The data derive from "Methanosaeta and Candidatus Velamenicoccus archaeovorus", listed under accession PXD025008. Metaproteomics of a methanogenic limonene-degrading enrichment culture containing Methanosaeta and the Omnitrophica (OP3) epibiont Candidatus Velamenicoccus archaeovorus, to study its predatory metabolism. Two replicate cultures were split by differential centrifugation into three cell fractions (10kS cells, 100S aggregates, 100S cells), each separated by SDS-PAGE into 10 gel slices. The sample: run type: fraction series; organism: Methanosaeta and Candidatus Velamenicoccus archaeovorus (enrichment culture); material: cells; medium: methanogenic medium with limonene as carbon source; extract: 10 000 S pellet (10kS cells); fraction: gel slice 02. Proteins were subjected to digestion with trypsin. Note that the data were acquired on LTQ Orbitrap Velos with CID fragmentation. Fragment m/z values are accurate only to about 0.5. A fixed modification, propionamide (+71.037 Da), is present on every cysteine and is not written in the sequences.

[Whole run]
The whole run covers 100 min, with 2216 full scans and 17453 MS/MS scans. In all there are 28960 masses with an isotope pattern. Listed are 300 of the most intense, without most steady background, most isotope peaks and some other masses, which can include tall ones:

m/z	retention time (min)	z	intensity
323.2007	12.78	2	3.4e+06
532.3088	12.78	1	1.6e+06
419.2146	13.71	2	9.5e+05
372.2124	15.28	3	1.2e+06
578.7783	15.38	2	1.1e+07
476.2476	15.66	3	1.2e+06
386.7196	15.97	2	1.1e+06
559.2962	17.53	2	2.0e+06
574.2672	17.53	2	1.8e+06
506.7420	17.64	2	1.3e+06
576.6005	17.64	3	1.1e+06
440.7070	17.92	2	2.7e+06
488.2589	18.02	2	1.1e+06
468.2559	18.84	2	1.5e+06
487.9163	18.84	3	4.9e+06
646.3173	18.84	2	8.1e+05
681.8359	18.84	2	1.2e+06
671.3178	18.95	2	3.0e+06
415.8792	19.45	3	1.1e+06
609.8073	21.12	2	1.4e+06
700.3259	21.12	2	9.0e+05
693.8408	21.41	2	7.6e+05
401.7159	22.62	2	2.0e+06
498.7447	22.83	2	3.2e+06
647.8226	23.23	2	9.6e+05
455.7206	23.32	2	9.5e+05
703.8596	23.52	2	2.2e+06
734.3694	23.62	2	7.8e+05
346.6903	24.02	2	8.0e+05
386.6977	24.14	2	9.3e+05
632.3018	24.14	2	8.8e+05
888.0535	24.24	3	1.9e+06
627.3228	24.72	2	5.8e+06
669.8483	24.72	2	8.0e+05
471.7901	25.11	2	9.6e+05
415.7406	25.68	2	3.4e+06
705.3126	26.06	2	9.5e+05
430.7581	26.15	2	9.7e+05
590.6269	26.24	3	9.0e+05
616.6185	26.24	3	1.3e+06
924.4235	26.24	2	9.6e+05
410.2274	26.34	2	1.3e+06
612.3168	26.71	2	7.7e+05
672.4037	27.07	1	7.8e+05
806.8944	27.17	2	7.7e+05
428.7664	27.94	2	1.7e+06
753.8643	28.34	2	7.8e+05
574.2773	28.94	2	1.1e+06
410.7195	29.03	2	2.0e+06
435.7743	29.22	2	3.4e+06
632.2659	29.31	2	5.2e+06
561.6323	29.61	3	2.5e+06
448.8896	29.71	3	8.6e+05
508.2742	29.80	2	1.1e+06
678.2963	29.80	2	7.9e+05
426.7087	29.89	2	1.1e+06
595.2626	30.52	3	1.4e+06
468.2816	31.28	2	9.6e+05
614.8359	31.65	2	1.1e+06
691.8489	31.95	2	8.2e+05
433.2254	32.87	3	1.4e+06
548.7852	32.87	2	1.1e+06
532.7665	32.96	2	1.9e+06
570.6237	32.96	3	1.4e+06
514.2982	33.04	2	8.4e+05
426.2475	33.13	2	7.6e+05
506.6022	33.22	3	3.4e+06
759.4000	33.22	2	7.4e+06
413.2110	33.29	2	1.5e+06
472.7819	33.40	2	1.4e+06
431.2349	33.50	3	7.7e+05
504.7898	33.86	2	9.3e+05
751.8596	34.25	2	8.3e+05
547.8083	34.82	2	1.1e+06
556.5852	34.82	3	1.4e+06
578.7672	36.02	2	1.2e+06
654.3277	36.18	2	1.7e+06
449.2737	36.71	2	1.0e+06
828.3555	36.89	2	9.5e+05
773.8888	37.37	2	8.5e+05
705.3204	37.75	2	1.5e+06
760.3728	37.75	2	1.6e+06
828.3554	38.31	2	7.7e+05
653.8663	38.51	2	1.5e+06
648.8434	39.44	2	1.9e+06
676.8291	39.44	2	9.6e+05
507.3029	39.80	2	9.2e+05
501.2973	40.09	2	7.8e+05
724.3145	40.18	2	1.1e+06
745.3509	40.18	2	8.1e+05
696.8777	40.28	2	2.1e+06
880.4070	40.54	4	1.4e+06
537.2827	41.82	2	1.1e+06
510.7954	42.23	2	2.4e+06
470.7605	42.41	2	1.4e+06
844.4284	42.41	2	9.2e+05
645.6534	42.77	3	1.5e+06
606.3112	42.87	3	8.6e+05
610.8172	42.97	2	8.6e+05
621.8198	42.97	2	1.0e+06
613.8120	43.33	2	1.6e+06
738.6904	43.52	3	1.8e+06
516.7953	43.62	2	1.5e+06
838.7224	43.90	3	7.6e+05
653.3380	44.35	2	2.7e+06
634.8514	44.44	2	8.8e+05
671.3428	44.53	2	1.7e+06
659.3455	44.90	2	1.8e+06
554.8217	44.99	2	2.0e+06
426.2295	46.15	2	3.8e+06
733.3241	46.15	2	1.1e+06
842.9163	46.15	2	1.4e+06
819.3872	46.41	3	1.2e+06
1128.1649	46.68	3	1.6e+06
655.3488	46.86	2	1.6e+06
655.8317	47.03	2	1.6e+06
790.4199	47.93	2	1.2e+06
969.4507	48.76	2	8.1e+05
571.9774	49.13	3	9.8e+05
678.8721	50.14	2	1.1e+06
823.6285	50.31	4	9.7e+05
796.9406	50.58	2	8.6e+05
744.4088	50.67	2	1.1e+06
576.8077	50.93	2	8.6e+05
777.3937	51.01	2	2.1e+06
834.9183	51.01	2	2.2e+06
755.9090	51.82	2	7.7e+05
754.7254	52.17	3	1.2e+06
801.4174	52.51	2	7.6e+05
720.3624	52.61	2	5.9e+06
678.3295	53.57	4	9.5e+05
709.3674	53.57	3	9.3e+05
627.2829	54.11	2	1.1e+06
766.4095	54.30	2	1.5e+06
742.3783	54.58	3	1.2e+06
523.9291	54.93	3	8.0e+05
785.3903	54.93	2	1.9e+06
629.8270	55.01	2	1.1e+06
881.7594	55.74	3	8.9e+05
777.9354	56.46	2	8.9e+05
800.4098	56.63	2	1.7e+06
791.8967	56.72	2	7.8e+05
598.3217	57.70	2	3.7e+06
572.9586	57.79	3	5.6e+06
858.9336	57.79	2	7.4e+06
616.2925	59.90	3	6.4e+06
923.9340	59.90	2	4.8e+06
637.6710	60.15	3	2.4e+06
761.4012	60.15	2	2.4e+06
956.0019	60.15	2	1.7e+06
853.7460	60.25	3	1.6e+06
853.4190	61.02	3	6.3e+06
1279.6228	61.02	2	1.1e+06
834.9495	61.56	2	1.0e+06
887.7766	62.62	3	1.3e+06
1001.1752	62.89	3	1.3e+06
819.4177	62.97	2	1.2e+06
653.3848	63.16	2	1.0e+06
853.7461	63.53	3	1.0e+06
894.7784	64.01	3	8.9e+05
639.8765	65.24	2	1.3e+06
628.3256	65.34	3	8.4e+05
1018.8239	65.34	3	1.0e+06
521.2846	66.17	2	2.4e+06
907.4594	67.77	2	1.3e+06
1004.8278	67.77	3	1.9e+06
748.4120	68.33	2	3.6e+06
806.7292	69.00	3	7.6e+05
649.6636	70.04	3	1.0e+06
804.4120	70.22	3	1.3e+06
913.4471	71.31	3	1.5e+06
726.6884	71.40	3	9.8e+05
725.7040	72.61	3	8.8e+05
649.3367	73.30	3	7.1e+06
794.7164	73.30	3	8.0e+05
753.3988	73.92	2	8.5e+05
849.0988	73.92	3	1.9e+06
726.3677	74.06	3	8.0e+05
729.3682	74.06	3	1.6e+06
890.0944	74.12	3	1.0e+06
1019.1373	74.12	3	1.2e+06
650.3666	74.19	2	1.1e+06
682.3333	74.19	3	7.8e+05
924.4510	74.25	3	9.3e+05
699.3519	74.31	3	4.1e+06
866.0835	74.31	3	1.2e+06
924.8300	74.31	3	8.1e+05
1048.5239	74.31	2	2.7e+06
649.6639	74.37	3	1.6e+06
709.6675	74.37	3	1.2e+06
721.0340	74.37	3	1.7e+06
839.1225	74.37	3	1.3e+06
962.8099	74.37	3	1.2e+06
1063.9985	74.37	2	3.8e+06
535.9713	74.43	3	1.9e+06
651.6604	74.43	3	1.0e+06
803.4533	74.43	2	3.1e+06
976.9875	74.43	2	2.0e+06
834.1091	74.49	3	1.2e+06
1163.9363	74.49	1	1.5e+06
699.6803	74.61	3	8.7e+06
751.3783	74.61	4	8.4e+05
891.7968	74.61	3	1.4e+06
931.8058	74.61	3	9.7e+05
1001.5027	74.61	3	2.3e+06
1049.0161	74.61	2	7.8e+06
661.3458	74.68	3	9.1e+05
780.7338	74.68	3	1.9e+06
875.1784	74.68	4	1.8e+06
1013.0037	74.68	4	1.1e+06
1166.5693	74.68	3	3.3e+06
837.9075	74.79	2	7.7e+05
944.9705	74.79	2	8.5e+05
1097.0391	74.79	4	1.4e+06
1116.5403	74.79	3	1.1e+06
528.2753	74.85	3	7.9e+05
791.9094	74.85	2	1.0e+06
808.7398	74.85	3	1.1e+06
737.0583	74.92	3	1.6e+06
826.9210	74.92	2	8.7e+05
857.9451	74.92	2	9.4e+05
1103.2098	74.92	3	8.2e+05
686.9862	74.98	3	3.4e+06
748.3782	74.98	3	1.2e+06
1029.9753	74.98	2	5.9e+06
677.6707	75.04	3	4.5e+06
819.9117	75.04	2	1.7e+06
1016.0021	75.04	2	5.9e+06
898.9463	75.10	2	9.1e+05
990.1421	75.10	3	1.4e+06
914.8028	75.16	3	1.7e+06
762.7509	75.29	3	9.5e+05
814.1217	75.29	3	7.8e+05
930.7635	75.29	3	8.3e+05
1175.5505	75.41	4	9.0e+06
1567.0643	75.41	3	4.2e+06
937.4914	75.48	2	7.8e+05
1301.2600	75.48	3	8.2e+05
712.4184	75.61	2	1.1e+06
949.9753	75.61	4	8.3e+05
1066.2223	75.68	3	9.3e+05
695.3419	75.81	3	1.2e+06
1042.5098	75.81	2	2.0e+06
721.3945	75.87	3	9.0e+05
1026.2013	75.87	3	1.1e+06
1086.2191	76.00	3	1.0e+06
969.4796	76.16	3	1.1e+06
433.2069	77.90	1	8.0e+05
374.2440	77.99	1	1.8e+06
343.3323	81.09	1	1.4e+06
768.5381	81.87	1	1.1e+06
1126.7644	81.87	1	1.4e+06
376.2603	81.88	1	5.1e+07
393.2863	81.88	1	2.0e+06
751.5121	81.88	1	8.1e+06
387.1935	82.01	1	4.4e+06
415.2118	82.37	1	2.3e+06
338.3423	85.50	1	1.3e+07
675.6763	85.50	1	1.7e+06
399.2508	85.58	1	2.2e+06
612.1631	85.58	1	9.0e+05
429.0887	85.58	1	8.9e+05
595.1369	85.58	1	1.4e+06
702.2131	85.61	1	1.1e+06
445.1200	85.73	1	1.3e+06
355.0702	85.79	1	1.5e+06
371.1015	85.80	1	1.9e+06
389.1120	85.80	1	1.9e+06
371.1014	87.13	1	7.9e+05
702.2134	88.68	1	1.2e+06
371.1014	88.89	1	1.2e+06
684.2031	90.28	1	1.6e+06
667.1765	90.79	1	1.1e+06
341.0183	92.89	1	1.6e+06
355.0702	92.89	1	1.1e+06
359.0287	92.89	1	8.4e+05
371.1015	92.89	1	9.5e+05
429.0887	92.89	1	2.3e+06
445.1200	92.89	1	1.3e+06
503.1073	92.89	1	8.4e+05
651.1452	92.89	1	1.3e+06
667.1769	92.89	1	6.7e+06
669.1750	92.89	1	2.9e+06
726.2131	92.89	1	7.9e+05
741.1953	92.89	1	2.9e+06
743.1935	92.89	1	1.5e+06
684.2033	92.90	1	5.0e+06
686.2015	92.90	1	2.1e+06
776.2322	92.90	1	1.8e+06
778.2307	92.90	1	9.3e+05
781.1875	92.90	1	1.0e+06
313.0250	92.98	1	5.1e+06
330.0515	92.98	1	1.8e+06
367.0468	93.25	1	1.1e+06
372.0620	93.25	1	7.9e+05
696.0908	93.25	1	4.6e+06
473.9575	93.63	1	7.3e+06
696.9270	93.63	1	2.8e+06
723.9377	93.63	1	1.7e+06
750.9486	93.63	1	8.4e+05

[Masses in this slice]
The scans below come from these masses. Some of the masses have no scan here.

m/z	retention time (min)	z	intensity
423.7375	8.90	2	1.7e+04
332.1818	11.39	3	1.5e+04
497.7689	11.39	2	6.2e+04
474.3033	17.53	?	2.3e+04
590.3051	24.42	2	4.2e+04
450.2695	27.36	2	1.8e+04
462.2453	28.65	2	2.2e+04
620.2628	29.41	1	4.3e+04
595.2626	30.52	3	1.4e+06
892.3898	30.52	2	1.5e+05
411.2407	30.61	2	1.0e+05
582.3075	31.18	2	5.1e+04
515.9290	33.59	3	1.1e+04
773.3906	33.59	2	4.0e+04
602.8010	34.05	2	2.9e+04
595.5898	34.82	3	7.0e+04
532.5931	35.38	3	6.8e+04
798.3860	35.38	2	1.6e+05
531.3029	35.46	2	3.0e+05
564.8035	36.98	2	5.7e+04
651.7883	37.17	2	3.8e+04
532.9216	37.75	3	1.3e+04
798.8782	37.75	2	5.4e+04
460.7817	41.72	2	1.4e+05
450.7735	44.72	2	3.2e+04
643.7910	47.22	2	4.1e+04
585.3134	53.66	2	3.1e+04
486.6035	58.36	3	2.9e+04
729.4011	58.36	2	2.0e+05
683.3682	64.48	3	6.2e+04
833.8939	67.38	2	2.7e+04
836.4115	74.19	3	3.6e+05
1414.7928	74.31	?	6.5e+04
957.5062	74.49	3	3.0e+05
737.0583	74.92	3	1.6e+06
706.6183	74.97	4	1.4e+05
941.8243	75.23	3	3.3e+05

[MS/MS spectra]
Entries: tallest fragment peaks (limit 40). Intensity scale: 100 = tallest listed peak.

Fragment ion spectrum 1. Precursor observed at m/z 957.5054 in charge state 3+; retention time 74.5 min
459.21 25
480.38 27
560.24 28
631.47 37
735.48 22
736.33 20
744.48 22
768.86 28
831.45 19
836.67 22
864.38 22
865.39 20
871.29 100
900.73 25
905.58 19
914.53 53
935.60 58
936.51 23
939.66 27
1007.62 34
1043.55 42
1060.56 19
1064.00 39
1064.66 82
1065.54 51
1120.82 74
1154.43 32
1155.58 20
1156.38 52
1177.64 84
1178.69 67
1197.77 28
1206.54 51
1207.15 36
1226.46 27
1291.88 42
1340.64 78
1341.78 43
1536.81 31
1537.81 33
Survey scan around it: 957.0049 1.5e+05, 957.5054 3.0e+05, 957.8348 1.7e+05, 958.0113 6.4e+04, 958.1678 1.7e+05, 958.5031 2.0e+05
Suggested sequence: KGILADDPFQTIDQEGVGELIATGINR (prob. 0.90)
Labelled peaks:
ion	m/z
y(4)+	459.21
y(5)+	560.24
y(6)+	631.47
y(7)+	744.48
y(10)+	1043.55
b(15)++	836.67
b(17)++	914.53
b(19)++	1007.62
b(20)++	1064.00
b(21)++	1120.82
b(22)++	1156.38
b(23)++	1206.54
b(25)++	1291.88
b(9)-H2O+	939.66
b(17)-H2O++	905.58
b(23)-H2O++	1197.77
b(24)-H2O++ or b(24)-NH3++	1226.46

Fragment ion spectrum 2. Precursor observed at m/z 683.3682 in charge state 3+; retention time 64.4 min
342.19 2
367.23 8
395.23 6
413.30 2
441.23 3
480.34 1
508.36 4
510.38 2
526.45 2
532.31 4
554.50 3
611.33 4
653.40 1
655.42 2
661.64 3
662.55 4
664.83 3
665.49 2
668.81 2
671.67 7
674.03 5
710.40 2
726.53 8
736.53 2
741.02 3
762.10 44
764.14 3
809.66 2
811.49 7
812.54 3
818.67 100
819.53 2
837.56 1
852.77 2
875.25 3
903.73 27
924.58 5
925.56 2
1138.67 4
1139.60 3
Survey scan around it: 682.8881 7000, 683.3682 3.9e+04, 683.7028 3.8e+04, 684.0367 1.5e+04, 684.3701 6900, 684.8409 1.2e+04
Suggested sequence: EIGIIADDLVDKSFGTGAVK (prob. 0.99)
Labelled peaks:
ion	m/z
y(6)+	532.31
y(12)++	611.33
y(13)++	668.81
y(14)++	726.53
y(15)++	762.10
y(16)++	818.67
y(17)++	875.25
y(18)++	903.73
b(4)+	413.30
b(4)-H2O+	395.23

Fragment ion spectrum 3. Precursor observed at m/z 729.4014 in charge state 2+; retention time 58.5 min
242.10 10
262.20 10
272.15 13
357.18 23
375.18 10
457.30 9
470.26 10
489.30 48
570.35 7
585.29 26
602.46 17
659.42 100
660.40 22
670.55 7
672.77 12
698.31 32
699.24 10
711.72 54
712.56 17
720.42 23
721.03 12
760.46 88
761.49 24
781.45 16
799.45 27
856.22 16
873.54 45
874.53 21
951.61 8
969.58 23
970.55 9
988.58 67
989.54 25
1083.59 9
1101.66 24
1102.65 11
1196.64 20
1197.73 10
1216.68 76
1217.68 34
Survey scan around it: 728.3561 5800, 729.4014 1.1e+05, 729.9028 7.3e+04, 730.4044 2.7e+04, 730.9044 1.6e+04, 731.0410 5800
Suggested sequence: LQDLDLTGLNISR (prob. 0.99)
Labelled peaks:
ion	m/z
y(2)+	262.20
y(3)+	375.18
y(4)+	489.30
y(5)+	602.46
y(6)+	659.42
y(7)+	760.46
y(8)+	873.54
y(9)+	988.58
y(10)+	1101.66
y(11)+	1216.68
b(2)+	242.10
b(3)+	357.18
b(4)+	470.26
b(5)+	585.29
b(6)+	698.31
b(7)+	799.45
b(9)+	969.58
b(10)+	1083.59
b(11)+	1196.64
b(7)-H2O+	781.45
b(9)-H2O+	951.61
a(6)+	670.55
precursor-H2O++	720.42
y(6)+ isotope	660.40
b(6)+ isotope	699.24
y(7)+ isotope	761.49
y(8)+ isotope	874.53
y(9)+ isotope	989.54
y(10)+ isotope	1102.65
b(11)+ isotope	1197.73
y(11)+ isotope	1217.68

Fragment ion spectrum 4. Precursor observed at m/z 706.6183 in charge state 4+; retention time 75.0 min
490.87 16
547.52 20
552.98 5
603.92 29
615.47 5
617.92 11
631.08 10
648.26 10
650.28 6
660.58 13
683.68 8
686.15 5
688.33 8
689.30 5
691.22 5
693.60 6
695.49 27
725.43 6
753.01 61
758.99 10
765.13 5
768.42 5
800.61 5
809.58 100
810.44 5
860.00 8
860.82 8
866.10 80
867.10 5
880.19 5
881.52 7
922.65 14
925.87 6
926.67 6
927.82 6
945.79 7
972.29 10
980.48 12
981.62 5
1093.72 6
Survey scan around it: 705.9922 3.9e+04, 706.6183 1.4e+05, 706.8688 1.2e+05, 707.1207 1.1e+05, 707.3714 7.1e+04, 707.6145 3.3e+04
Suggested sequence: NNPETVLIVLLIDERPEEVTDMQR (prob. 0.90)
Labelled peaks:
ion	m/z
y(5)+	650.28
y(9)++	552.98
y(10)++	631.08
y(11)++	695.49
y(12)++	753.01
y(13)++	809.58
y(15)++	922.65
y(16)++	972.29
b(7)+	768.42
b(8)+	881.52
b(9)+	980.48
b(9)++	490.87
b(10)+	1093.72
b(10)++	547.52
b(11)++	603.92
b(12)++	660.58
y(14)++ or y(22)+++	866.10
b(9)+ isotope	981.62

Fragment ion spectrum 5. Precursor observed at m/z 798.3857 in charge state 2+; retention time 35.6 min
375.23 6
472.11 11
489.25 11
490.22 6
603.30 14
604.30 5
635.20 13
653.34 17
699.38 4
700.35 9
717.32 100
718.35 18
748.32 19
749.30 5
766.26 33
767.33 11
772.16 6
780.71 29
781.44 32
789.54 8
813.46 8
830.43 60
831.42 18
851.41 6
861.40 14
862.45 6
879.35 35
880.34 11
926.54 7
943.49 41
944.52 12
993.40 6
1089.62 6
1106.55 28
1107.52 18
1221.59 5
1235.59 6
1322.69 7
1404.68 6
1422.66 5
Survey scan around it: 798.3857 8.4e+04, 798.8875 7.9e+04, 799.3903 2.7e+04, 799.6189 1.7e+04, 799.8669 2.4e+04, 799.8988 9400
Suggested sequence: SGESEYLINNNTVR (prob. 0.99)
Labelled peaks:
ion	m/z
y(3)+	375.23
y(4)+	489.25
y(5)+	603.30
y(6)+	717.32
y(7)+	830.43
y(8)+	943.49
y(9)+	1106.55
y(10)+	1235.59
b(6)+	653.34
b(7)+	766.26
b(8)+	879.35
b(9)+	993.40
b(10)+	1107.52
b(11)+	1221.59
y(6)-H2O+	699.38
y(6)-NH3+	700.35
y(7)-NH3+	813.46
y(8)-NH3+	926.54
b(5)-H2O+	472.11
b(6)-H2O+	635.20
b(7)-H2O+	748.32
b(8)-H2O+	861.40
b(13)-NH3+	1404.68
a(8)+	851.41
precursor-H2O++	789.54
y(5)+ isotope	604.30
y(6)+ isotope	718.35
b(7)+ isotope	767.33
y(7)+ isotope	831.42
b(8)-H2O+ isotope	862.45
b(8)+ isotope	880.34
y(8)+ isotope	944.52

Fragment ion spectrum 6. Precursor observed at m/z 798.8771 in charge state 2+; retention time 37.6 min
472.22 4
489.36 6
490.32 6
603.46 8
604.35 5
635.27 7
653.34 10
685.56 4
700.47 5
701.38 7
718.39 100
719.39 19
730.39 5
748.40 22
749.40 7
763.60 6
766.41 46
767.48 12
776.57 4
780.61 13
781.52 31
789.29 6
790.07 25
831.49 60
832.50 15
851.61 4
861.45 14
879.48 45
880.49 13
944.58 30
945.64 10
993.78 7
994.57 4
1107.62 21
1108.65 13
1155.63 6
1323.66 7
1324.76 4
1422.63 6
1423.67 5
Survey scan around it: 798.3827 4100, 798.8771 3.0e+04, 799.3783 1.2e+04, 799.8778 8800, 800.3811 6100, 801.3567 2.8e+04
Compared with scan 5, the neutral mass is about 0.98 Da heavier. Shared peaks include that scan's b(6)+, b(7)+, b(8)+ and y(4)+.
Suggested sequence: SGESEYLINN[Deamidated]NTVR (prob. 0.65); alternatively SGESEYLIN[Deamidated]NNTVR (prob. 0.30)
The site of the modification is ambiguous.
Labelled peaks, assuming the first:
ion	m/z
y(4)+	489.36
y(5)+	604.35
y(6)+	718.39
y(7)+	831.49
y(8)+	944.58
y(9)+	1107.62
b(6)+	653.34
b(7)+	766.41
b(8)+	879.48
b(13)+	1422.63
y(6)-H2O+	700.47
y(6)-NH3+	701.38
b(5)-H2O+	472.22
b(6)-H2O+	635.27
b(7)-H2O+	748.40
b(8)-H2O+	861.45
precursor-H2O++	790.07
y(6)+ isotope	719.39
b(7)+ isotope	767.48
y(7)+ isotope	832.50
b(8)+ isotope	880.49
y(8)+ isotope	945.64
y(9)+ isotope	1108.65
b(13)+ isotope	1423.67

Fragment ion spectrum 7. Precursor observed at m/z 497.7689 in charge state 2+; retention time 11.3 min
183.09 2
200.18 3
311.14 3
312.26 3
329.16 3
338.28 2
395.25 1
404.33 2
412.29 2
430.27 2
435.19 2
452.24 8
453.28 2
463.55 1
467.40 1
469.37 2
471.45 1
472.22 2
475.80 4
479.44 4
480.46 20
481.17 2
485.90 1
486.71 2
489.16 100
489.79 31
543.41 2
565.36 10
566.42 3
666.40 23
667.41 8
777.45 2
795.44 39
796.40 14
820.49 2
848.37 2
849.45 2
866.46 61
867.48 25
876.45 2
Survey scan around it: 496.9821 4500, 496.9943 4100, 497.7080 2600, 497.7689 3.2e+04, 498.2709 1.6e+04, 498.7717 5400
Suggested sequence: KAETINYR (prob. 0.99)
Labelled peaks:
ion	m/z
y(2)+	338.28
y(3)+	452.24
y(4)+	565.36
y(5)+	666.40
y(6)+	795.44
y(7)+	866.46
b(2)+	200.18
b(3)+	329.16
b(4)+	430.27
b(5)+	543.41
b(7)+	820.49
y(6)-H2O+	777.45
y(7)-H2O+	848.37
b(2)-NH3+	183.09
b(3)-H2O+	311.14
b(3)-NH3+	312.26
b(4)-H2O+	412.29
precursor-H2O++	489.16
y(3)+ isotope	453.28
y(4)+ isotope	566.42
y(5)+ isotope	667.41
y(6)+ isotope	796.40
y(7)+ isotope	867.48

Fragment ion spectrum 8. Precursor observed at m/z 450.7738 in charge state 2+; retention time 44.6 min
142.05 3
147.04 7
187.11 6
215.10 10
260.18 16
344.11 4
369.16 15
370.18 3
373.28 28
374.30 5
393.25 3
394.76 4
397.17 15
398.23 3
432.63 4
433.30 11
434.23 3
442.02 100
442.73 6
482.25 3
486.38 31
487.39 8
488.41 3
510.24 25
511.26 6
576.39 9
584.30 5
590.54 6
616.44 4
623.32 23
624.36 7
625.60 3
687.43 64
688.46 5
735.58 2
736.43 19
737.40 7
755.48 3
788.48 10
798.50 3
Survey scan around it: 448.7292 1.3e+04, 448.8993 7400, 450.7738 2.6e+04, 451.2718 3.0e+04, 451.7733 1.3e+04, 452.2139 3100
Suggested sequence: EGDILLIK (prob. 0.99)
Labelled peaks:
ion	m/z
y(1)+	147.04
y(2)+	260.18
y(3)+	373.28
y(4)+	486.38
b(2)+	187.11
b(4)-H2O+	397.17
b(5)-H2O+	510.24
b(6)-H2O+	623.32
b(7)-H2O+	736.43
precursor-H2O++	442.02
y(3)+ isotope	374.30
b(4)-H2O+ isotope	398.23
y(4)+ isotope	487.39
b(5)-H2O+ isotope	511.26
b(6)-H2O+ isotope	624.36
b(7)-H2O+ isotope	737.40

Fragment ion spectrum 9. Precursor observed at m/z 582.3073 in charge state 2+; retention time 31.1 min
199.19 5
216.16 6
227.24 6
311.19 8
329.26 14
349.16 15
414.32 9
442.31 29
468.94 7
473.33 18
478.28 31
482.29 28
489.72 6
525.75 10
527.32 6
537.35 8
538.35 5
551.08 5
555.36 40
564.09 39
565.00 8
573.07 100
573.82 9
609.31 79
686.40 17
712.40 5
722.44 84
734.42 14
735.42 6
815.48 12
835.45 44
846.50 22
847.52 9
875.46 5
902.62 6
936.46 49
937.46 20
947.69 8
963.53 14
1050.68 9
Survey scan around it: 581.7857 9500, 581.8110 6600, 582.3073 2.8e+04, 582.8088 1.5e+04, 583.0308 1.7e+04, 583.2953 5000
Suggested sequence: ISQIIMESSR (prob. 0.99)
Labelled peaks:
ion	m/z
y(3)+	349.16
y(4)+	478.28
y(5)+	609.31
y(6)+	722.44
y(7)+	835.45
y(8)+	963.53
y(8)++	482.29
y(9)+	1050.68
y(9)++	525.75
b(3)+	329.26
b(4)+	442.31
b(5)+	555.36
b(6)+	686.40
b(7)+	815.48
b(8)+	902.62
y(8)-H2O++	473.33
b(3)-H2O+	311.19
b(5)-H2O+	537.35
a(4)+	414.32
a(5)+	527.32
precursor-H2O++	573.07

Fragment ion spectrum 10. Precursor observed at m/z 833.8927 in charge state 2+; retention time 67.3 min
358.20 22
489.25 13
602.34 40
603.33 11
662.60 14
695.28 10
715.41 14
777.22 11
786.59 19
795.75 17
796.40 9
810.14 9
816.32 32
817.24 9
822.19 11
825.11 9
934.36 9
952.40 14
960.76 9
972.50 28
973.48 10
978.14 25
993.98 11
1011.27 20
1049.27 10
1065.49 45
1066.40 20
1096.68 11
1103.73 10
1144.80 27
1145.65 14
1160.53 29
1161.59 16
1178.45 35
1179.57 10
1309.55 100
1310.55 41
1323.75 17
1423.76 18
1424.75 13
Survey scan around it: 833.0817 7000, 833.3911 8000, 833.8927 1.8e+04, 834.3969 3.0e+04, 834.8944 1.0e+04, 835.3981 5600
Suggested sequence: DDIYGMDAAILMNPK (prob. 0.99)
Labelled peaks:
ion	m/z
y(3)+	358.20
y(4)+	489.25
y(5)+	602.34
y(6)+	715.41
y(7)+	786.59
y(9)+	972.50
y(12)+	1323.75
y(12)++	662.60
b(6)+	695.28
b(9)+	952.40
b(10)+	1065.49
b(11)+	1178.45
b(12)+	1309.55
b(13)+	1423.76
b(9)-H2O+	934.36
y(11)+ or b(11)-H2O+	1160.53
precursor-H2O++	825.11
y(5)+ isotope	603.33
y(9)+ isotope	973.48
b(10)+ isotope	1066.40
b(11)+ isotope	1179.57
b(12)+ isotope	1310.55
b(13)+ isotope	1424.75

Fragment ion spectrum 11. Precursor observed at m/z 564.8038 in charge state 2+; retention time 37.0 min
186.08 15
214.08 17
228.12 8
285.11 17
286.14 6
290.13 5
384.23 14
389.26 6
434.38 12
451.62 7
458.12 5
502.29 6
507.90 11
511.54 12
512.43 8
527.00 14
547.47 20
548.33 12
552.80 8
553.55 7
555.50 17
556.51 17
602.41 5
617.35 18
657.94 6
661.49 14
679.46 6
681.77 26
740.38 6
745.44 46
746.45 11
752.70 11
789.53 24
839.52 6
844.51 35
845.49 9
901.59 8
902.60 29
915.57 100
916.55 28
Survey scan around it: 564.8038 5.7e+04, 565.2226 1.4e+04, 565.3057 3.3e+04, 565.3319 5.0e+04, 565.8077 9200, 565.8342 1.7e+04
Suggested sequence: NVAVQDIVDR (prob. 0.99)
Labelled peaks:
ion	m/z
y(2)+	290.13
y(3)+	389.26
y(4)+	502.29
y(5)+	617.35
y(6)+	745.44
y(7)+	844.51
y(8)+	915.57
y(8)++	458.12
y(9)++	507.90
b(2)+	214.08
b(3)+	285.11
b(4)+	384.23
b(7)+	740.38
b(8)+	839.52
a(2)+	186.08
y(6)+ isotope	746.45
y(7)+ isotope	845.49
y(8)+ isotope	916.55

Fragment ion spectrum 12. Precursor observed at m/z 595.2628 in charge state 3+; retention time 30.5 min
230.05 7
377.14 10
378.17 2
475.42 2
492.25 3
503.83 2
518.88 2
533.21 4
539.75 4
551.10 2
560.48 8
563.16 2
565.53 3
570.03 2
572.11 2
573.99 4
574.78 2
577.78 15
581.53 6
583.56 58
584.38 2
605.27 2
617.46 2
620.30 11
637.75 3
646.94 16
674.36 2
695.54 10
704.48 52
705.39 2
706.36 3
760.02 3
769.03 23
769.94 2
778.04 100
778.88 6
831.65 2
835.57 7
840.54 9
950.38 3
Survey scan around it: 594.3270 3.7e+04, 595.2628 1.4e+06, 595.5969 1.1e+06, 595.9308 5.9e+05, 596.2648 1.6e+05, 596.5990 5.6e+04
Suggested sequence: NDFDLTKGDGTSNEDR (prob. 0.99)
Labelled peaks:
ion	m/z
y(4)+	533.21
y(5)+	620.30
y(9)+	950.38
y(10)++	539.75
y(12)++	646.94
y(13)++	704.48
y(14)++	778.04
y(15)++	835.57
b(2)+	230.05
b(3)+	377.14
b(4)+	492.25
b(5)+	605.27
b(6)+	706.36
b(9)++	503.83
y(13)-H2O++	695.54
y(14)-H2O++	769.03
b(3)+ isotope	378.17

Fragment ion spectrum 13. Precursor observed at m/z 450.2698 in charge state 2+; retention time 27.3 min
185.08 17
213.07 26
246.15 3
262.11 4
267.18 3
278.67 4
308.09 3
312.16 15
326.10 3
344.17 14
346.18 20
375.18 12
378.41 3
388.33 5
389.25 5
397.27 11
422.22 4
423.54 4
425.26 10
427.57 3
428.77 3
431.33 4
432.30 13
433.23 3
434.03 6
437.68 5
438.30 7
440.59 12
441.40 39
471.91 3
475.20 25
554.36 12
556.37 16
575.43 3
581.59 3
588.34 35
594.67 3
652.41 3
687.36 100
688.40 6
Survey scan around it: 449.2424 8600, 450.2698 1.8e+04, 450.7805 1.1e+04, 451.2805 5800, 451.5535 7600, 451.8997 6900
Suggested sequence: LVVLEGNR (prob. 0.99)
Labelled peaks:
ion	m/z
y(3)+	346.18
y(4)+	475.20
y(5)+	588.34
y(6)+	687.36
y(6)++	344.17
b(2)+	213.07
b(3)+	312.16
b(4)+	425.26
b(5)+	554.36
a(2)+	185.08
a(4)+	397.27
precursor-H2O++	441.40
y(6)+ isotope	688.40

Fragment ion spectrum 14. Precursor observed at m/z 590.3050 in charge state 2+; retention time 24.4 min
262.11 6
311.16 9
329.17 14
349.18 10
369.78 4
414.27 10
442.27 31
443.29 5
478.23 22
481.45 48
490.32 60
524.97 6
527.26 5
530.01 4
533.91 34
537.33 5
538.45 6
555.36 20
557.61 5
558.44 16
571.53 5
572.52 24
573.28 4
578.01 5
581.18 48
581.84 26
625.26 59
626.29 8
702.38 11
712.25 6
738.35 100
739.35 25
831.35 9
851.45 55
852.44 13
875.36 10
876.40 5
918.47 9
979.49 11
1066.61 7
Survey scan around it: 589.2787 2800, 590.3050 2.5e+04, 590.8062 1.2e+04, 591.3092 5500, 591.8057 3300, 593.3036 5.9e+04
Against scan 9, this peptide measures about 16.00 Da heavier. Recurring here: scan 9's b(3)+, b(4)+, b(5)+, y(3)+ and y(4)+. Shifted by that mass: that scan's b(6)+ to 702.38, b(7)+ to 831.35, b(8)+ to 918.47, y(5)+ to 625.26, y(6)+ to 738.35.
Suggested sequence: ISQIIM[Oxidation]ESSR (prob. 0.99)
Labelled peaks:
ion	m/z
y(2)+	262.11
y(3)+	349.18
y(4)+	478.23
y(5)+	625.26
y(6)+	738.35
y(6)++	369.78
y(7)+	851.45
y(8)+	979.49
y(8)++	490.32
y(9)+	1066.61
y(9)++	533.91
b(3)+	329.17
b(4)+	442.27
b(5)+	555.36
b(6)+	702.38
b(7)+	831.35
b(8)+	918.47
y(8)-H2O++	481.45
b(3)-H2O+	311.16
b(5)-H2O+	537.33
b(5)-NH3+	538.45
a(4)+	414.27
a(5)+	527.26
precursor-H2O++	581.18
b(4)+ isotope	443.29
y(5)+ isotope	626.29
y(6)+ isotope	739.35
y(7)+ isotope	852.44

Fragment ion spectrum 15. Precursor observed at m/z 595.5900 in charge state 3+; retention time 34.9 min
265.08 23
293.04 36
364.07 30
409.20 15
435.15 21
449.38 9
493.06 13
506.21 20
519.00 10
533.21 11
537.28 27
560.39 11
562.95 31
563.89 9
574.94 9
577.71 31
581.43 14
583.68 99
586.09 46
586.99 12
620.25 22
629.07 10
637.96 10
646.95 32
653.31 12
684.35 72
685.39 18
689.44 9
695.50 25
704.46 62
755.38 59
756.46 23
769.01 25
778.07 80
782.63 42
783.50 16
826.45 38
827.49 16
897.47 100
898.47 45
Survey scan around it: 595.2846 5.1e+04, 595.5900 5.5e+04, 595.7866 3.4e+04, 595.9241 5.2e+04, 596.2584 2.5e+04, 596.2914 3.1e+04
Against scan 12, this peptide measures about 0.98 Da heavier. The peaks in common include that scan's y(4)+, y(5)+, y(12)++, y(13)++ and y(14)++.
Suggested sequence: N[Deamidated]DFDLTKGDGTSNEDR (prob. 0.60)
Labelled peaks:
ion	m/z
y(4)+	533.21
y(5)+	620.25
y(12)++	646.95
y(13)++	704.46
y(14)++	778.07
y(14)+++	519.00
b(4)+	493.06
b(11)++	583.68
y(11)-H2O++	581.43
y(12)-H2O++	637.96
y(13)-H2O++	695.50
y(14)-H2O++	769.01

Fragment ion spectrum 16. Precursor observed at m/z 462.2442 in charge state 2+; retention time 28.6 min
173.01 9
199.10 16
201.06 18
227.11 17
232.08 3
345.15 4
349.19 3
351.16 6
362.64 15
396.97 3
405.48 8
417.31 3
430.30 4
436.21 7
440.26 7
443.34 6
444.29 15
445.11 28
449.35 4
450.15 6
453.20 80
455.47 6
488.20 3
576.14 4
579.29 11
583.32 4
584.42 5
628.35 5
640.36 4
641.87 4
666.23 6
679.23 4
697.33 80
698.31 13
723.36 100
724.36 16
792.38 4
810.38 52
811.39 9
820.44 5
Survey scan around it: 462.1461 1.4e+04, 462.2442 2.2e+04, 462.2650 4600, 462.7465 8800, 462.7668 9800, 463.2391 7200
Suggested sequence: ISGSIN[Deamidated]GFK (prob. 0.98)
Labelled peaks:
ion	m/z
y(3)+	351.16
y(5)+	579.29
y(6)+	666.23
y(7)+	723.36
y(7)++	362.64
y(8)+	810.38
b(2)+	201.06
b(4)+	345.15
y(8)-H2O+	792.38
b(5)-H2O+	440.26
a(2)+	173.01
a(5)+	430.30
precursor-H2O++	453.20
y(7)+ isotope	724.36
y(8)+ isotope	811.39

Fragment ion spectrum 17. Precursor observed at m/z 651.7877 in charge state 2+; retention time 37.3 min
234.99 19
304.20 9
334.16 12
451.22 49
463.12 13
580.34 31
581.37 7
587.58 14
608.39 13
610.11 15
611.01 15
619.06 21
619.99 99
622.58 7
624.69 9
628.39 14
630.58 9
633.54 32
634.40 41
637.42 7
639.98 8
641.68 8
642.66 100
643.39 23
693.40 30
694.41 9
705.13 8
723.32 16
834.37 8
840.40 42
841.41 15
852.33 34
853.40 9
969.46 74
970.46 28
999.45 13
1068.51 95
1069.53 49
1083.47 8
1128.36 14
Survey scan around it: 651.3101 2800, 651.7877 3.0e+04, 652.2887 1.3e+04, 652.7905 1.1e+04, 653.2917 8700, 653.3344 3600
Suggested sequence: SM[Oxidation]VEM[Oxidation]LEFER (prob. 0.99)
Labelled peaks:
ion	m/z
y(2)+	304.20
y(3)+	451.22
y(4)+	580.34
y(5)+	693.40
y(6)+	840.40
y(7)+	969.46
y(8)+	1068.51
y(9)++	608.39
b(2)+	234.99
b(3)+	334.16
b(4)+	463.12
b(5)+	610.11
b(6)+	723.32
b(7)+	852.33
b(8)+	999.45
b(9)+	1128.36
b(7)-H2O+	834.37
precursor-H2O++	642.66
y(4)+ isotope	581.37
y(5)+ isotope	694.41
y(6)+ isotope	841.41
b(7)+ isotope	853.40
y(7)+ isotope	970.46
y(8)+ isotope	1069.53

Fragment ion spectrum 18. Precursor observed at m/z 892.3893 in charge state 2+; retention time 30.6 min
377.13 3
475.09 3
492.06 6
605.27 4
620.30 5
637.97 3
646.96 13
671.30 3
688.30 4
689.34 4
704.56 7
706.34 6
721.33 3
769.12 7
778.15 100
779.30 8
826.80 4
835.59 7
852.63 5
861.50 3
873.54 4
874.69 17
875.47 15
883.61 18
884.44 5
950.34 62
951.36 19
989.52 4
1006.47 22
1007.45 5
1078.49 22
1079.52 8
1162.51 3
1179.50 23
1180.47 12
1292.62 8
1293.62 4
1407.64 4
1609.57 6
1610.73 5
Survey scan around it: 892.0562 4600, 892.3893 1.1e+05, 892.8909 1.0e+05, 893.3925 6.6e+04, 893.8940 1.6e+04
The same neutral mass as scan 12, in a different charge state and at about the same time. Shared peaks include that scan's b(4)+, b(5)+, b(6)+, y(5)+, y(9)+, y(12)++, y(13)++ and y(15)++.
Suggested sequence: NDFDLTKGDGTSNEDR (prob. 0.99)
Labelled peaks:
ion	m/z
y(5)+	620.30
y(6)+	721.33
y(9)+	950.34
y(10)+	1078.49
y(11)+	1179.50
y(12)+	1292.62
y(12)++	646.96
y(13)+	1407.64
y(13)++	704.56
y(15)++	835.59
b(3)+	377.13
b(4)+	492.06
b(5)+	605.27
b(6)+	706.34
b(9)+	1006.47
b(15)+	1609.57
y(11)-NH3+	1162.51
y(12)-H2O++	637.97
b(4)-NH3+	475.09
b(6)-H2O+	688.30
b(6)-NH3+	689.34
b(8)-H2O+	873.54
b(9)-NH3+	989.52
y(14)++ or y(7)+	778.15
precursor-H2O++	883.61
y(9)+ isotope	951.36
b(9)+ isotope	1007.45
y(10)+ isotope	1079.52
y(11)+ isotope	1180.47
y(12)+ isotope	1293.62
b(15)+ isotope	1610.73

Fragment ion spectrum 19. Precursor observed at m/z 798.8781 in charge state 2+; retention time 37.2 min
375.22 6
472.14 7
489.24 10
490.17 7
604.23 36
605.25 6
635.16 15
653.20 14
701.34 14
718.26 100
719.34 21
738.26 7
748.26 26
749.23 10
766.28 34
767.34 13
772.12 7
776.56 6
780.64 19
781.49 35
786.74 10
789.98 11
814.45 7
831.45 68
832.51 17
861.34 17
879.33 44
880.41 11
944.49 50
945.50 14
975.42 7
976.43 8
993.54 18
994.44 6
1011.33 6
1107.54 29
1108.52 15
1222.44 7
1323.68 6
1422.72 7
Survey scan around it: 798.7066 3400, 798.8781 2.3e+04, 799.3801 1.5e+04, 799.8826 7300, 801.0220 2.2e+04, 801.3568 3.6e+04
Compared with scan 5, the neutral mass is about 0.98 Da heavier. The peaks in common include scan 5's b(6)+, b(7)+, b(8)+, b(9)+, y(3)+ and y(4)+.
Suggested sequence: SGESEYLINN[Deamidated]NTVR (prob. 0.95)
Labelled peaks:
ion	m/z
y(3)+	375.22
y(4)+	489.24
y(5)+	604.23
y(6)+	718.26
y(7)+	831.45
y(8)+	944.49
y(9)+	1107.54
b(5)+	490.17
b(6)+	653.20
b(7)+	766.28
b(8)+	879.33
b(9)+	993.54
b(11)+	1222.44
b(13)+	1422.72
y(6)-NH3+	701.34
y(7)-NH3+	814.45
b(5)-H2O+	472.14
b(6)-H2O+	635.16
b(7)-H2O+	748.26
b(8)-H2O+	861.34
b(9)-H2O+	975.42
b(9)-NH3+	976.43
a(7)+	738.26
precursor-H2O++	789.98
y(5)+ isotope	605.25
y(6)+ isotope	719.34
b(7)-H2O+ isotope	749.23
b(7)+ isotope	767.34
y(7)+ isotope	832.51
b(8)+ isotope	880.41
y(8)+ isotope	945.50
b(9)+ isotope	994.44

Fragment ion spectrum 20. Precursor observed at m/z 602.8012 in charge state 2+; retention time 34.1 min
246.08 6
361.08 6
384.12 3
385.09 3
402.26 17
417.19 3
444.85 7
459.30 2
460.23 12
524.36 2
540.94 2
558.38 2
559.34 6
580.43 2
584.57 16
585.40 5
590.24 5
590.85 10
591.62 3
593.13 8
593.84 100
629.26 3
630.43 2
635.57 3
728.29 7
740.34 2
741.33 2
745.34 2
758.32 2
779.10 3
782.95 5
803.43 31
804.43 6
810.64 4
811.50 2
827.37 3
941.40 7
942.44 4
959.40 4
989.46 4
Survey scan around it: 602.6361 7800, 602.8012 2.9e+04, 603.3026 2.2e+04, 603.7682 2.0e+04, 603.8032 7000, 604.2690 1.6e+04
Suggested sequence: QSGEPFVVDAR (prob. 0.99)
Labelled peaks:
ion	m/z
y(2)+	246.08
y(3)+	361.08
y(4)+	460.23
y(5)+	559.34
y(7)+	803.43
y(9)+	989.46
b(7)+	745.34
b(9)+	959.40
b(4)-H2O+	384.12
b(4)-NH3+	385.09
b(6)-NH3+	629.26
b(7)-NH3+	728.29
b(8)-NH3+	827.37
b(9)-H2O+	941.40
b(4)+ or y(7)++	402.26
precursor-H2O++	593.84
y(7)+ isotope	804.43

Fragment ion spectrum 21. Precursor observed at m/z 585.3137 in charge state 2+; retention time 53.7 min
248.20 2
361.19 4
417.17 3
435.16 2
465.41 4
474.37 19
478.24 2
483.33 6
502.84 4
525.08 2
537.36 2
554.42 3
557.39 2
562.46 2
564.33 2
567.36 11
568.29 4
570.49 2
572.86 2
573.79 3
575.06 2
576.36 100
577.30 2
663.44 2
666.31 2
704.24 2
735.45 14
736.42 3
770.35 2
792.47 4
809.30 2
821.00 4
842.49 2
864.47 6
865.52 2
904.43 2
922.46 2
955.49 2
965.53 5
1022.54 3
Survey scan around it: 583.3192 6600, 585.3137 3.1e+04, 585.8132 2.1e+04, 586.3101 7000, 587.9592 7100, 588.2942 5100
Suggested sequence: FGTEFNILTK (prob. 0.99)
Labelled peaks:
ion	m/z
y(2)+	248.20
y(3)+	361.19
y(4)+	474.37
y(6)+	735.45
y(7)+	864.47
y(8)+	965.53
y(8)++	483.33
y(9)+	1022.54
b(4)+	435.16
b(8)+	922.46
y(9)-H2O++	502.84
b(4)-H2O+	417.17
b(7)-NH3+	792.47
b(8)-H2O+	904.43
precursor-H2O++	576.36
y(6)+ isotope	736.42
y(7)+ isotope	865.52

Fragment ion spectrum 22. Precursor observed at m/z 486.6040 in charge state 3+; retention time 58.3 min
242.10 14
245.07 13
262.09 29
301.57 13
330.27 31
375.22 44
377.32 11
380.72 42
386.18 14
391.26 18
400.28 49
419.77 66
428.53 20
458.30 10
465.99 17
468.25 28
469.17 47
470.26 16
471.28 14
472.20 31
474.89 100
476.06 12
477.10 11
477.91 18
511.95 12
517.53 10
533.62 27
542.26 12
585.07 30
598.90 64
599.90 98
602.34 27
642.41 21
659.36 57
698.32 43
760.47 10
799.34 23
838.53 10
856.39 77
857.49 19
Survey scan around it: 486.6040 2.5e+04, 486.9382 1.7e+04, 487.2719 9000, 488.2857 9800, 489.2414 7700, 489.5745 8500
Same neutral mass as scan 3, at another charge and at about the same time. Shared peaks include scan 3's b(2)+, b(6)+, b(7)+, y(2)+, y(3)+, y(5)+, y(6)+ and y(7)+.
Suggested sequence: LQDLDLTGLNISR (prob. 0.99)
Labelled peaks:
ion	m/z
y(2)+	262.09
y(3)+	375.22
y(5)+	602.34
y(6)+	659.36
y(6)++	330.27
y(7)+	760.47
y(7)++	380.72
b(2)+	242.10
b(6)+	698.32
b(7)+	799.34
b(7)++	400.28
b(8)+	856.39
b(11)++	598.90
b(12)++	642.41
y(4)-NH3+	472.20
b(7)-H2O++	391.26
b(8)-H2O++	419.77
y(2)-NH3+ or y(4)++	245.07
b(10)++ or y(10)-H2O++	542.26
b(8)+ isotope	857.49

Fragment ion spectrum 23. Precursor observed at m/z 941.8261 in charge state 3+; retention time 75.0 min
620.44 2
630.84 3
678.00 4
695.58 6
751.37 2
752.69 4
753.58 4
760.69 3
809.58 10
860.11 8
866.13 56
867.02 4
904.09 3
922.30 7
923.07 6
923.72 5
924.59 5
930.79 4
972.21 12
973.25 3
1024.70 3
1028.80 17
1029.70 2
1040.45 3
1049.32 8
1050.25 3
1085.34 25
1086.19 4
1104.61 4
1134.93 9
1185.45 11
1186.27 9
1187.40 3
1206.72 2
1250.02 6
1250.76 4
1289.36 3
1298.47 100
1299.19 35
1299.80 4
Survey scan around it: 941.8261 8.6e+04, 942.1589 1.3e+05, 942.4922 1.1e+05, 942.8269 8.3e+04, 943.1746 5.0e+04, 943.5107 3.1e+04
Same neutral mass as scan 4, at another charge and at about the same time. The peaks in common include scan 4's y(10)++, y(13)++ and y(16)++.
Suggested sequence: NNPETVLIVLLIDERPEEVTDMQR (prob. 0.99)
Labelled peaks:
ion	m/z
y(9)+	1104.61
y(10)++	630.84
y(13)++	809.58
y(14)++	866.13
y(16)++	972.21
y(17)++	1028.80
y(18)++	1085.34
y(19)++	1134.93
y(20)++	1185.45
y(22)++	1298.47
b(11)+	1206.72

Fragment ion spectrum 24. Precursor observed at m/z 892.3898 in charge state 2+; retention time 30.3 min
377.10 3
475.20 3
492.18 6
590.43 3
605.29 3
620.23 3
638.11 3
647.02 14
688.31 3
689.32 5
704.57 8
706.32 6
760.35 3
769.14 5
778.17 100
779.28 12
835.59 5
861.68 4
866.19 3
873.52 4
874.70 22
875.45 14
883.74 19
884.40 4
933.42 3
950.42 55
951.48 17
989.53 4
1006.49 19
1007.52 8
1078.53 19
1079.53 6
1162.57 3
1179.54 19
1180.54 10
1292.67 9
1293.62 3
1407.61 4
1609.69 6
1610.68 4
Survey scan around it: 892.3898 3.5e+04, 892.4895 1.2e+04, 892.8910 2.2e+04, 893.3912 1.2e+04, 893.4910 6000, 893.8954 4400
Same precursor as scan 18 and at about the same time. Recurring here: scan 18's y(9)+, y(10)+, y(11)+, y(12)+, y(12)++, y(13)+, y(13)++ and y(15)++.
Suggested sequence: NDFDLTKGDGTSNEDR (prob. 0.99)
Labelled peaks:
ion	m/z
y(5)+	620.23
y(9)+	950.42
y(10)+	1078.53
y(11)+	1179.54
y(11)++	590.43
y(12)+	1292.67
y(12)++	647.02
y(13)+	1407.61
y(13)++	704.57
y(15)++	835.59
b(3)+	377.10
b(4)+	492.18
b(5)+	605.29
b(6)+	706.32
b(9)+	1006.49
b(15)+	1609.69
y(7)-H2O+	760.35
y(8)-H2O+	875.45
y(9)-NH3+	933.42
y(11)-NH3+	1162.57
b(4)-NH3+	475.20
b(6)-H2O+	688.31
b(6)-NH3+	689.32
b(8)-H2O+	873.52
b(9)-NH3+	989.53
y(14)++ or y(7)+	778.17
precursor-H2O++	883.74
y(9)+ isotope	951.48
b(9)+ isotope	1007.52
y(10)+ isotope	1079.53
y(11)+ isotope	1180.54
y(12)+ isotope	1293.62
b(15)+ isotope	1610.68

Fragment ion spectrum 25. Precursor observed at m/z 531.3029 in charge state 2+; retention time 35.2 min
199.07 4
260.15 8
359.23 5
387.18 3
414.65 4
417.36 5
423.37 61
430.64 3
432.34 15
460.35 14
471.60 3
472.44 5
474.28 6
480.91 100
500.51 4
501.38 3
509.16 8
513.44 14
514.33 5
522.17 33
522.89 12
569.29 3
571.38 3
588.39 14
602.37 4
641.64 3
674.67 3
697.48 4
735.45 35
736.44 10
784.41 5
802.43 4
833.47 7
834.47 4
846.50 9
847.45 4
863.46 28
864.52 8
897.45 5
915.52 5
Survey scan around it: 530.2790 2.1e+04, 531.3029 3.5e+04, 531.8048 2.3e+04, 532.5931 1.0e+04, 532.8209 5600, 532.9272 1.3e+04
Suggested sequence: TPQFQTVLK (prob. 0.99)
Labelled peaks:
ion	m/z
y(2)+	260.15
y(3)+	359.23
y(4)+	460.35
y(5)+	588.39
y(6)+	735.45
y(7)+	863.46
y(7)++	432.34
y(8)++	480.91
b(2)+	199.07
b(4)+	474.28
b(5)+	602.37
b(7)+	802.43
b(8)+	915.52
y(5)-NH3+	571.38
y(7)-NH3+	846.50
y(7)-H2O++	423.37
b(7)-H2O+	784.41
b(8)-H2O+	897.45
precursor-H2O++	522.17
y(6)+ isotope	736.44
y(7)-NH3+ isotope	847.45
y(7)+ isotope	864.52

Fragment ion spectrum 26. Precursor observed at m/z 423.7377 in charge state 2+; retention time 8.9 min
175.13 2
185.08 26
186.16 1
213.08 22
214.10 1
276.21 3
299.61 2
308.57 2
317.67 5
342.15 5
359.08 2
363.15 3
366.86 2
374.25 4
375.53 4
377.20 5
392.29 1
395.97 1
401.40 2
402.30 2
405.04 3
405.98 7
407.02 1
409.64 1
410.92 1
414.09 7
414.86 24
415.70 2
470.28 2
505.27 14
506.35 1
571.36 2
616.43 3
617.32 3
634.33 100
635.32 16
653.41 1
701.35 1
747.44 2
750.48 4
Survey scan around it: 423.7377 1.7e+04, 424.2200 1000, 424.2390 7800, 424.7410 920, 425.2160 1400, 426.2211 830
Suggested sequence: VIEQTTR (prob. 0.99)
Labelled peaks:
ion	m/z
y(1)+	175.13
y(2)+	276.21
y(3)+	377.20
y(4)+	505.27
y(5)+	634.33
y(5)++	317.67
y(6)+	747.44
y(6)++	374.25
b(2)+	213.08
b(3)+	342.15
b(4)+	470.28
y(5)-H2O+	616.43
a(2)+	185.08
precursor-H2O++	414.86
y(4)+ isotope	506.35
y(5)+ isotope	635.32

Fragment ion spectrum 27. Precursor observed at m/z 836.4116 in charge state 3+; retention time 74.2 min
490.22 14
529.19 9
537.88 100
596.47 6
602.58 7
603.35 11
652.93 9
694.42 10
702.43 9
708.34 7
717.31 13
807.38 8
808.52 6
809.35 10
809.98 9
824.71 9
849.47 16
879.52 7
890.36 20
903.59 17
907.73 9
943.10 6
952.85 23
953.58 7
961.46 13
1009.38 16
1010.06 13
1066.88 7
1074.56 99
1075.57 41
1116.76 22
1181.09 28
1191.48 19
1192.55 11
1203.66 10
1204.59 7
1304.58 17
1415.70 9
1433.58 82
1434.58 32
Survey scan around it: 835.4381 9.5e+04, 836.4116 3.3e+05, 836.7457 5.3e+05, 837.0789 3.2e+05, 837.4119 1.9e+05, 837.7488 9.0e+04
Suggested sequence: VFTGDQELADDLEPQFVLDVEK (prob. 0.90)
Labelled peaks:
ion	m/z
y(4)+	490.22
y(5)+	603.35
y(6)+	702.43
y(7)+	849.47
y(9)+	1074.56
y(9)++	537.88
y(10)+	1203.66
y(10)++	602.58
y(14)++	809.35
b(8)+	890.36
b(9)+	961.46
b(11)+	1191.48
b(11)++	596.47
b(12)+	1304.58
b(12)++	652.93
b(13)+	1433.58
b(13)++	717.31
b(16)++	903.59
b(17)++	952.85
b(18)++	1009.38
b(19)++	1066.88
b(20)++	1116.76
b(21)++	1181.09
b(13)-H2O+	1415.70
b(13)-H2O++	708.34
y(9)+ isotope	1075.57
b(11)+ isotope	1192.55
b(13)+ isotope	1434.58

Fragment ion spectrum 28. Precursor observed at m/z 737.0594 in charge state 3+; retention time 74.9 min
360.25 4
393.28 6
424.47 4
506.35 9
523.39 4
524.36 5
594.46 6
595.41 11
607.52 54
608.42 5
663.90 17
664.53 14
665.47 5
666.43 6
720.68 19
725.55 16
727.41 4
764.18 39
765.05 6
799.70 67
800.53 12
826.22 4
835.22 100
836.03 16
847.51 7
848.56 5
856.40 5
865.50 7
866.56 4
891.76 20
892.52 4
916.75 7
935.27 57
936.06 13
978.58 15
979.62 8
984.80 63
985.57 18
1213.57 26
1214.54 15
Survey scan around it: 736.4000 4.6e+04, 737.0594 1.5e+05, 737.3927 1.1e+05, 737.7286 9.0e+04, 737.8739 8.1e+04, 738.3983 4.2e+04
Suggested sequence: QLVSLAASLIPFLEHDDANR (prob. 0.99)
Labelled peaks:
ion	m/z
y(3)+	360.25
y(6)+	727.41
y(7)+	856.40
y(10)+	1213.57
y(10)++	607.52
y(11)++	663.90
y(12)++	720.68
y(13)++	764.18
y(14)++	799.70
y(15)++	835.22
y(16)++	891.76
y(17)++	935.27
y(18)++	984.80
b(5)-H2O+	523.39
b(5)-NH3+	524.36
b(6)-H2O+	594.46
b(6)-NH3+	595.41
b(7)-NH3+	666.43
b(9)-H2O+	865.50
b(10)-H2O+	978.58
y(10)+ isotope	1214.54

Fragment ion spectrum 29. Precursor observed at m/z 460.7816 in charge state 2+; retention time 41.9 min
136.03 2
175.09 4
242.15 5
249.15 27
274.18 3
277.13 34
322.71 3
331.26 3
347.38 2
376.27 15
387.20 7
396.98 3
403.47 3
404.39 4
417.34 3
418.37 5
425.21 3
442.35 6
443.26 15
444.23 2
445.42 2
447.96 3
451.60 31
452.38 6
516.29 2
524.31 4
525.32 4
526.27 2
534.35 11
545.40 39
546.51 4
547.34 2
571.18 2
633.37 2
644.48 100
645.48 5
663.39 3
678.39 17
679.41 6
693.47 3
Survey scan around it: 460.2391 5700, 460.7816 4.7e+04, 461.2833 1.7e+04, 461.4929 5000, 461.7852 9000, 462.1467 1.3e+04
Suggested sequence: IYVIGTVR (prob. 0.99)
Labelled peaks:
ion	m/z
y(1)+	175.09
y(2)+	274.18
y(5)+	545.40
y(6)+	644.48
y(6)++	322.71
b(2)+	277.13
b(3)+	376.27
a(2)+	249.15
precursor-H2O++	451.60
Imm-Y	136.03
y(6)+ isotope	645.48

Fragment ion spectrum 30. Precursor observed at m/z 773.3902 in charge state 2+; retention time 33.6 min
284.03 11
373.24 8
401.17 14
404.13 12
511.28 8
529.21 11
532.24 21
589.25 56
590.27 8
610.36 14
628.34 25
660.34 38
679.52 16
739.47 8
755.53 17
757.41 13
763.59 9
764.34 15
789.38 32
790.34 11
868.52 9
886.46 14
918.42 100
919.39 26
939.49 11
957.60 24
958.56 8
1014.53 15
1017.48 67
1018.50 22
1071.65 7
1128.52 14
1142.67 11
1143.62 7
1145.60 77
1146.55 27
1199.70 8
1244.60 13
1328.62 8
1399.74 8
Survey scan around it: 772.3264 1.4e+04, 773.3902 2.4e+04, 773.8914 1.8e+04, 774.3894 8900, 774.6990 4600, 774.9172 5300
Suggested sequence: TSLVQVEEAGGAGEAK (prob. 0.99)
Labelled peaks:
ion	m/z
y(4)+	404.13
y(6)+	532.24
y(7)+	589.25
y(8)+	660.34
y(9)+	789.38
y(10)+	918.42
y(11)+	1017.48
y(12)+	1145.60
y(13)+	1244.60
y(14)++	679.52
b(4)+	401.17
b(5)+	529.21
b(6)+	628.34
b(7)+	757.41
b(8)+	886.46
b(9)+	957.60
b(10)+	1014.53
b(11)+	1071.65
b(12)+	1142.67
b(13)+	1199.70
b(14)+	1328.62
b(15)+	1399.74
y(12)-NH3+	1128.52
b(3)-H2O+	284.03
b(5)-H2O+	511.28
b(6)-H2O+	610.36
b(7)-H2O+	739.47
b(8)-H2O+	868.52
b(9)-H2O+	939.49
a(4)+	373.24
precursor-H2O++	764.34
y(7)+ isotope	590.27
y(9)+ isotope	790.34
y(10)+ isotope	919.39
b(9)+ isotope	958.56
y(11)+ isotope	1018.50
b(12)+ isotope	1143.62
y(12)+ isotope	1146.55

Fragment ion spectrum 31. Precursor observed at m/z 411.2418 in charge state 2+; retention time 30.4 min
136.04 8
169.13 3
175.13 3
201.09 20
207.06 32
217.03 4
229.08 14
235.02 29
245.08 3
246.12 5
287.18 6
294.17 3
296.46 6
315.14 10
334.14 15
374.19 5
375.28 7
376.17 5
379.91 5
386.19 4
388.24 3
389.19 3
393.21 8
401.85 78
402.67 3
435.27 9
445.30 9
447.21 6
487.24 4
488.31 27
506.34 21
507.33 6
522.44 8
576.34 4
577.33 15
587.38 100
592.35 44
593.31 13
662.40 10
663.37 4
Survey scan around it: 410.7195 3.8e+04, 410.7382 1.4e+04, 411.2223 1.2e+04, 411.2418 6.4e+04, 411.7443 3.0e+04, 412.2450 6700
Suggested sequence: AYVLEVK (prob. 0.95)
Labelled peaks:
ion	m/z
y(2)+	246.12
y(3)+	375.28
y(4)+	488.31
y(5)+	587.38
y(5)++	294.17
b(2)+	235.02
b(3)+	334.14
b(4)+	447.21
b(5)+	576.34
y(2)-NH3+	229.08
b(2)-H2O+	217.03
a(2)+	207.06
precursor-H2O++	401.85
Imm-Y	136.04

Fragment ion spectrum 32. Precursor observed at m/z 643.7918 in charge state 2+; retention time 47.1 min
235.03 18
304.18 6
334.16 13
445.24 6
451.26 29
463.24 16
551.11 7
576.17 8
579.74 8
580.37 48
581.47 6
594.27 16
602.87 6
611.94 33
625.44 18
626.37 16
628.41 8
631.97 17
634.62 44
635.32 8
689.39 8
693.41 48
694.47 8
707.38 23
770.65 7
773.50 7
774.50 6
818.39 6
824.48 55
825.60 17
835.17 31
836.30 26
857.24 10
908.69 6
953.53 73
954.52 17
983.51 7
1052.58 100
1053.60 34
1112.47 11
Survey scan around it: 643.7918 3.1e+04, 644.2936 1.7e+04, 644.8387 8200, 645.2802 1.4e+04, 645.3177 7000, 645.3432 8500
Relative to scan 17, this peptide measures about 15.99 Da lighter. Recurring here: scan 17's b(2)+, b(3)+, b(4)+, y(2)+, y(3)+, y(4)+ and y(5)+. Shifted by that mass: that scan's b(5)+ to 594.27, b(6)+ to 707.38, b(8)+ to 983.51, b(9)+ to 1112.47, y(6)+ to 824.48.
Suggested sequence: SM[Oxidation]VEMLEFER (prob. 0.99)
Labelled peaks:
ion	m/z
y(2)+	304.18
y(3)+	451.26
y(4)+	580.37
y(5)+	693.41
y(6)+	824.48
y(7)+	953.53
y(8)+	1052.58
b(2)+	235.03
b(3)+	334.16
b(4)+	463.24
b(5)+	594.27
b(6)+	707.38
b(8)+	983.51
b(9)+	1112.47
b(4)-H2O+	445.24
b(5)-H2O+	576.17
b(6)-H2O+	689.39
b(7)-H2O+	818.39
precursor-H2O++	634.62
y(4)+ isotope	581.47
y(5)+ isotope	694.47
y(6)+ isotope	825.60
y(7)+ isotope	954.52
y(8)+ isotope	1053.60

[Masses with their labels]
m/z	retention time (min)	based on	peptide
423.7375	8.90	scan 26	VIEQTTR
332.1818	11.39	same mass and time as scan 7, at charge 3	KAETINYR
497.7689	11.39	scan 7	KAETINYR
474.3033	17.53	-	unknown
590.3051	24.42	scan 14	ISQIIM[Oxidation]ESSR
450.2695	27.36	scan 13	LVVLEGNR
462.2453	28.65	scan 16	ISGSIN[Deamidated]GFK
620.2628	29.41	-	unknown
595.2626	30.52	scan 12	NDFDLTKGDGTSNEDR
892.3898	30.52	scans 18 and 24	NDFDLTKGDGTSNEDR
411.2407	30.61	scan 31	AYVLEVK
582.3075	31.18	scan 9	ISQIIMESSR
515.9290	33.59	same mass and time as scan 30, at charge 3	TSLVQVEEAGGAGEAK
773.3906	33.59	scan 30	TSLVQVEEAGGAGEAK
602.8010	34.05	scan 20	QSGEPFVVDAR
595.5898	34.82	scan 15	N[Deamidated]DFDLTKGDGTSNEDR (uncertain)
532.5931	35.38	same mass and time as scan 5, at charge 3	SGESEYLINNNTVR
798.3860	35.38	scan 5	SGESEYLINNNTVR
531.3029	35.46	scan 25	TPQFQTVLK
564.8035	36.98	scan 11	NVAVQDIVDR
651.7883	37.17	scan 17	SM[Oxidation]VEM[Oxidation]LEFER
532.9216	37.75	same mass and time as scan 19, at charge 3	SGESEYLINN[Deamidated]NTVR
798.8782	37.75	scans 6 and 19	SGESEYLINN[Deamidated]NTVR
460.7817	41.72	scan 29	IYVIGTVR
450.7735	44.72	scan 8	EGDILLIK
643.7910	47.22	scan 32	SM[Oxidation]VEMLEFER
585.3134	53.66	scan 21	FGTEFNILTK
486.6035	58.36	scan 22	LQDLDLTGLNISR
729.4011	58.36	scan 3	LQDLDLTGLNISR
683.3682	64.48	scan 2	EIGIIADDLVDKSFGTGAVK
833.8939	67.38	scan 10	DDIYGMDAAILMNPK
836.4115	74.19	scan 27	VFTGDQELADDLEPQFVLDVEK
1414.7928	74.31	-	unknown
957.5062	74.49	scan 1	KGILADDPFQTIDQEGVGELIATGINR
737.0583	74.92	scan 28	QLVSLAASLIPFLEHDDANR
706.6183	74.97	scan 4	NNPETVLIVLLIDERPEEVTDMQR
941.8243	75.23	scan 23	NNPETVLIVLLIDERPEEVTDMQR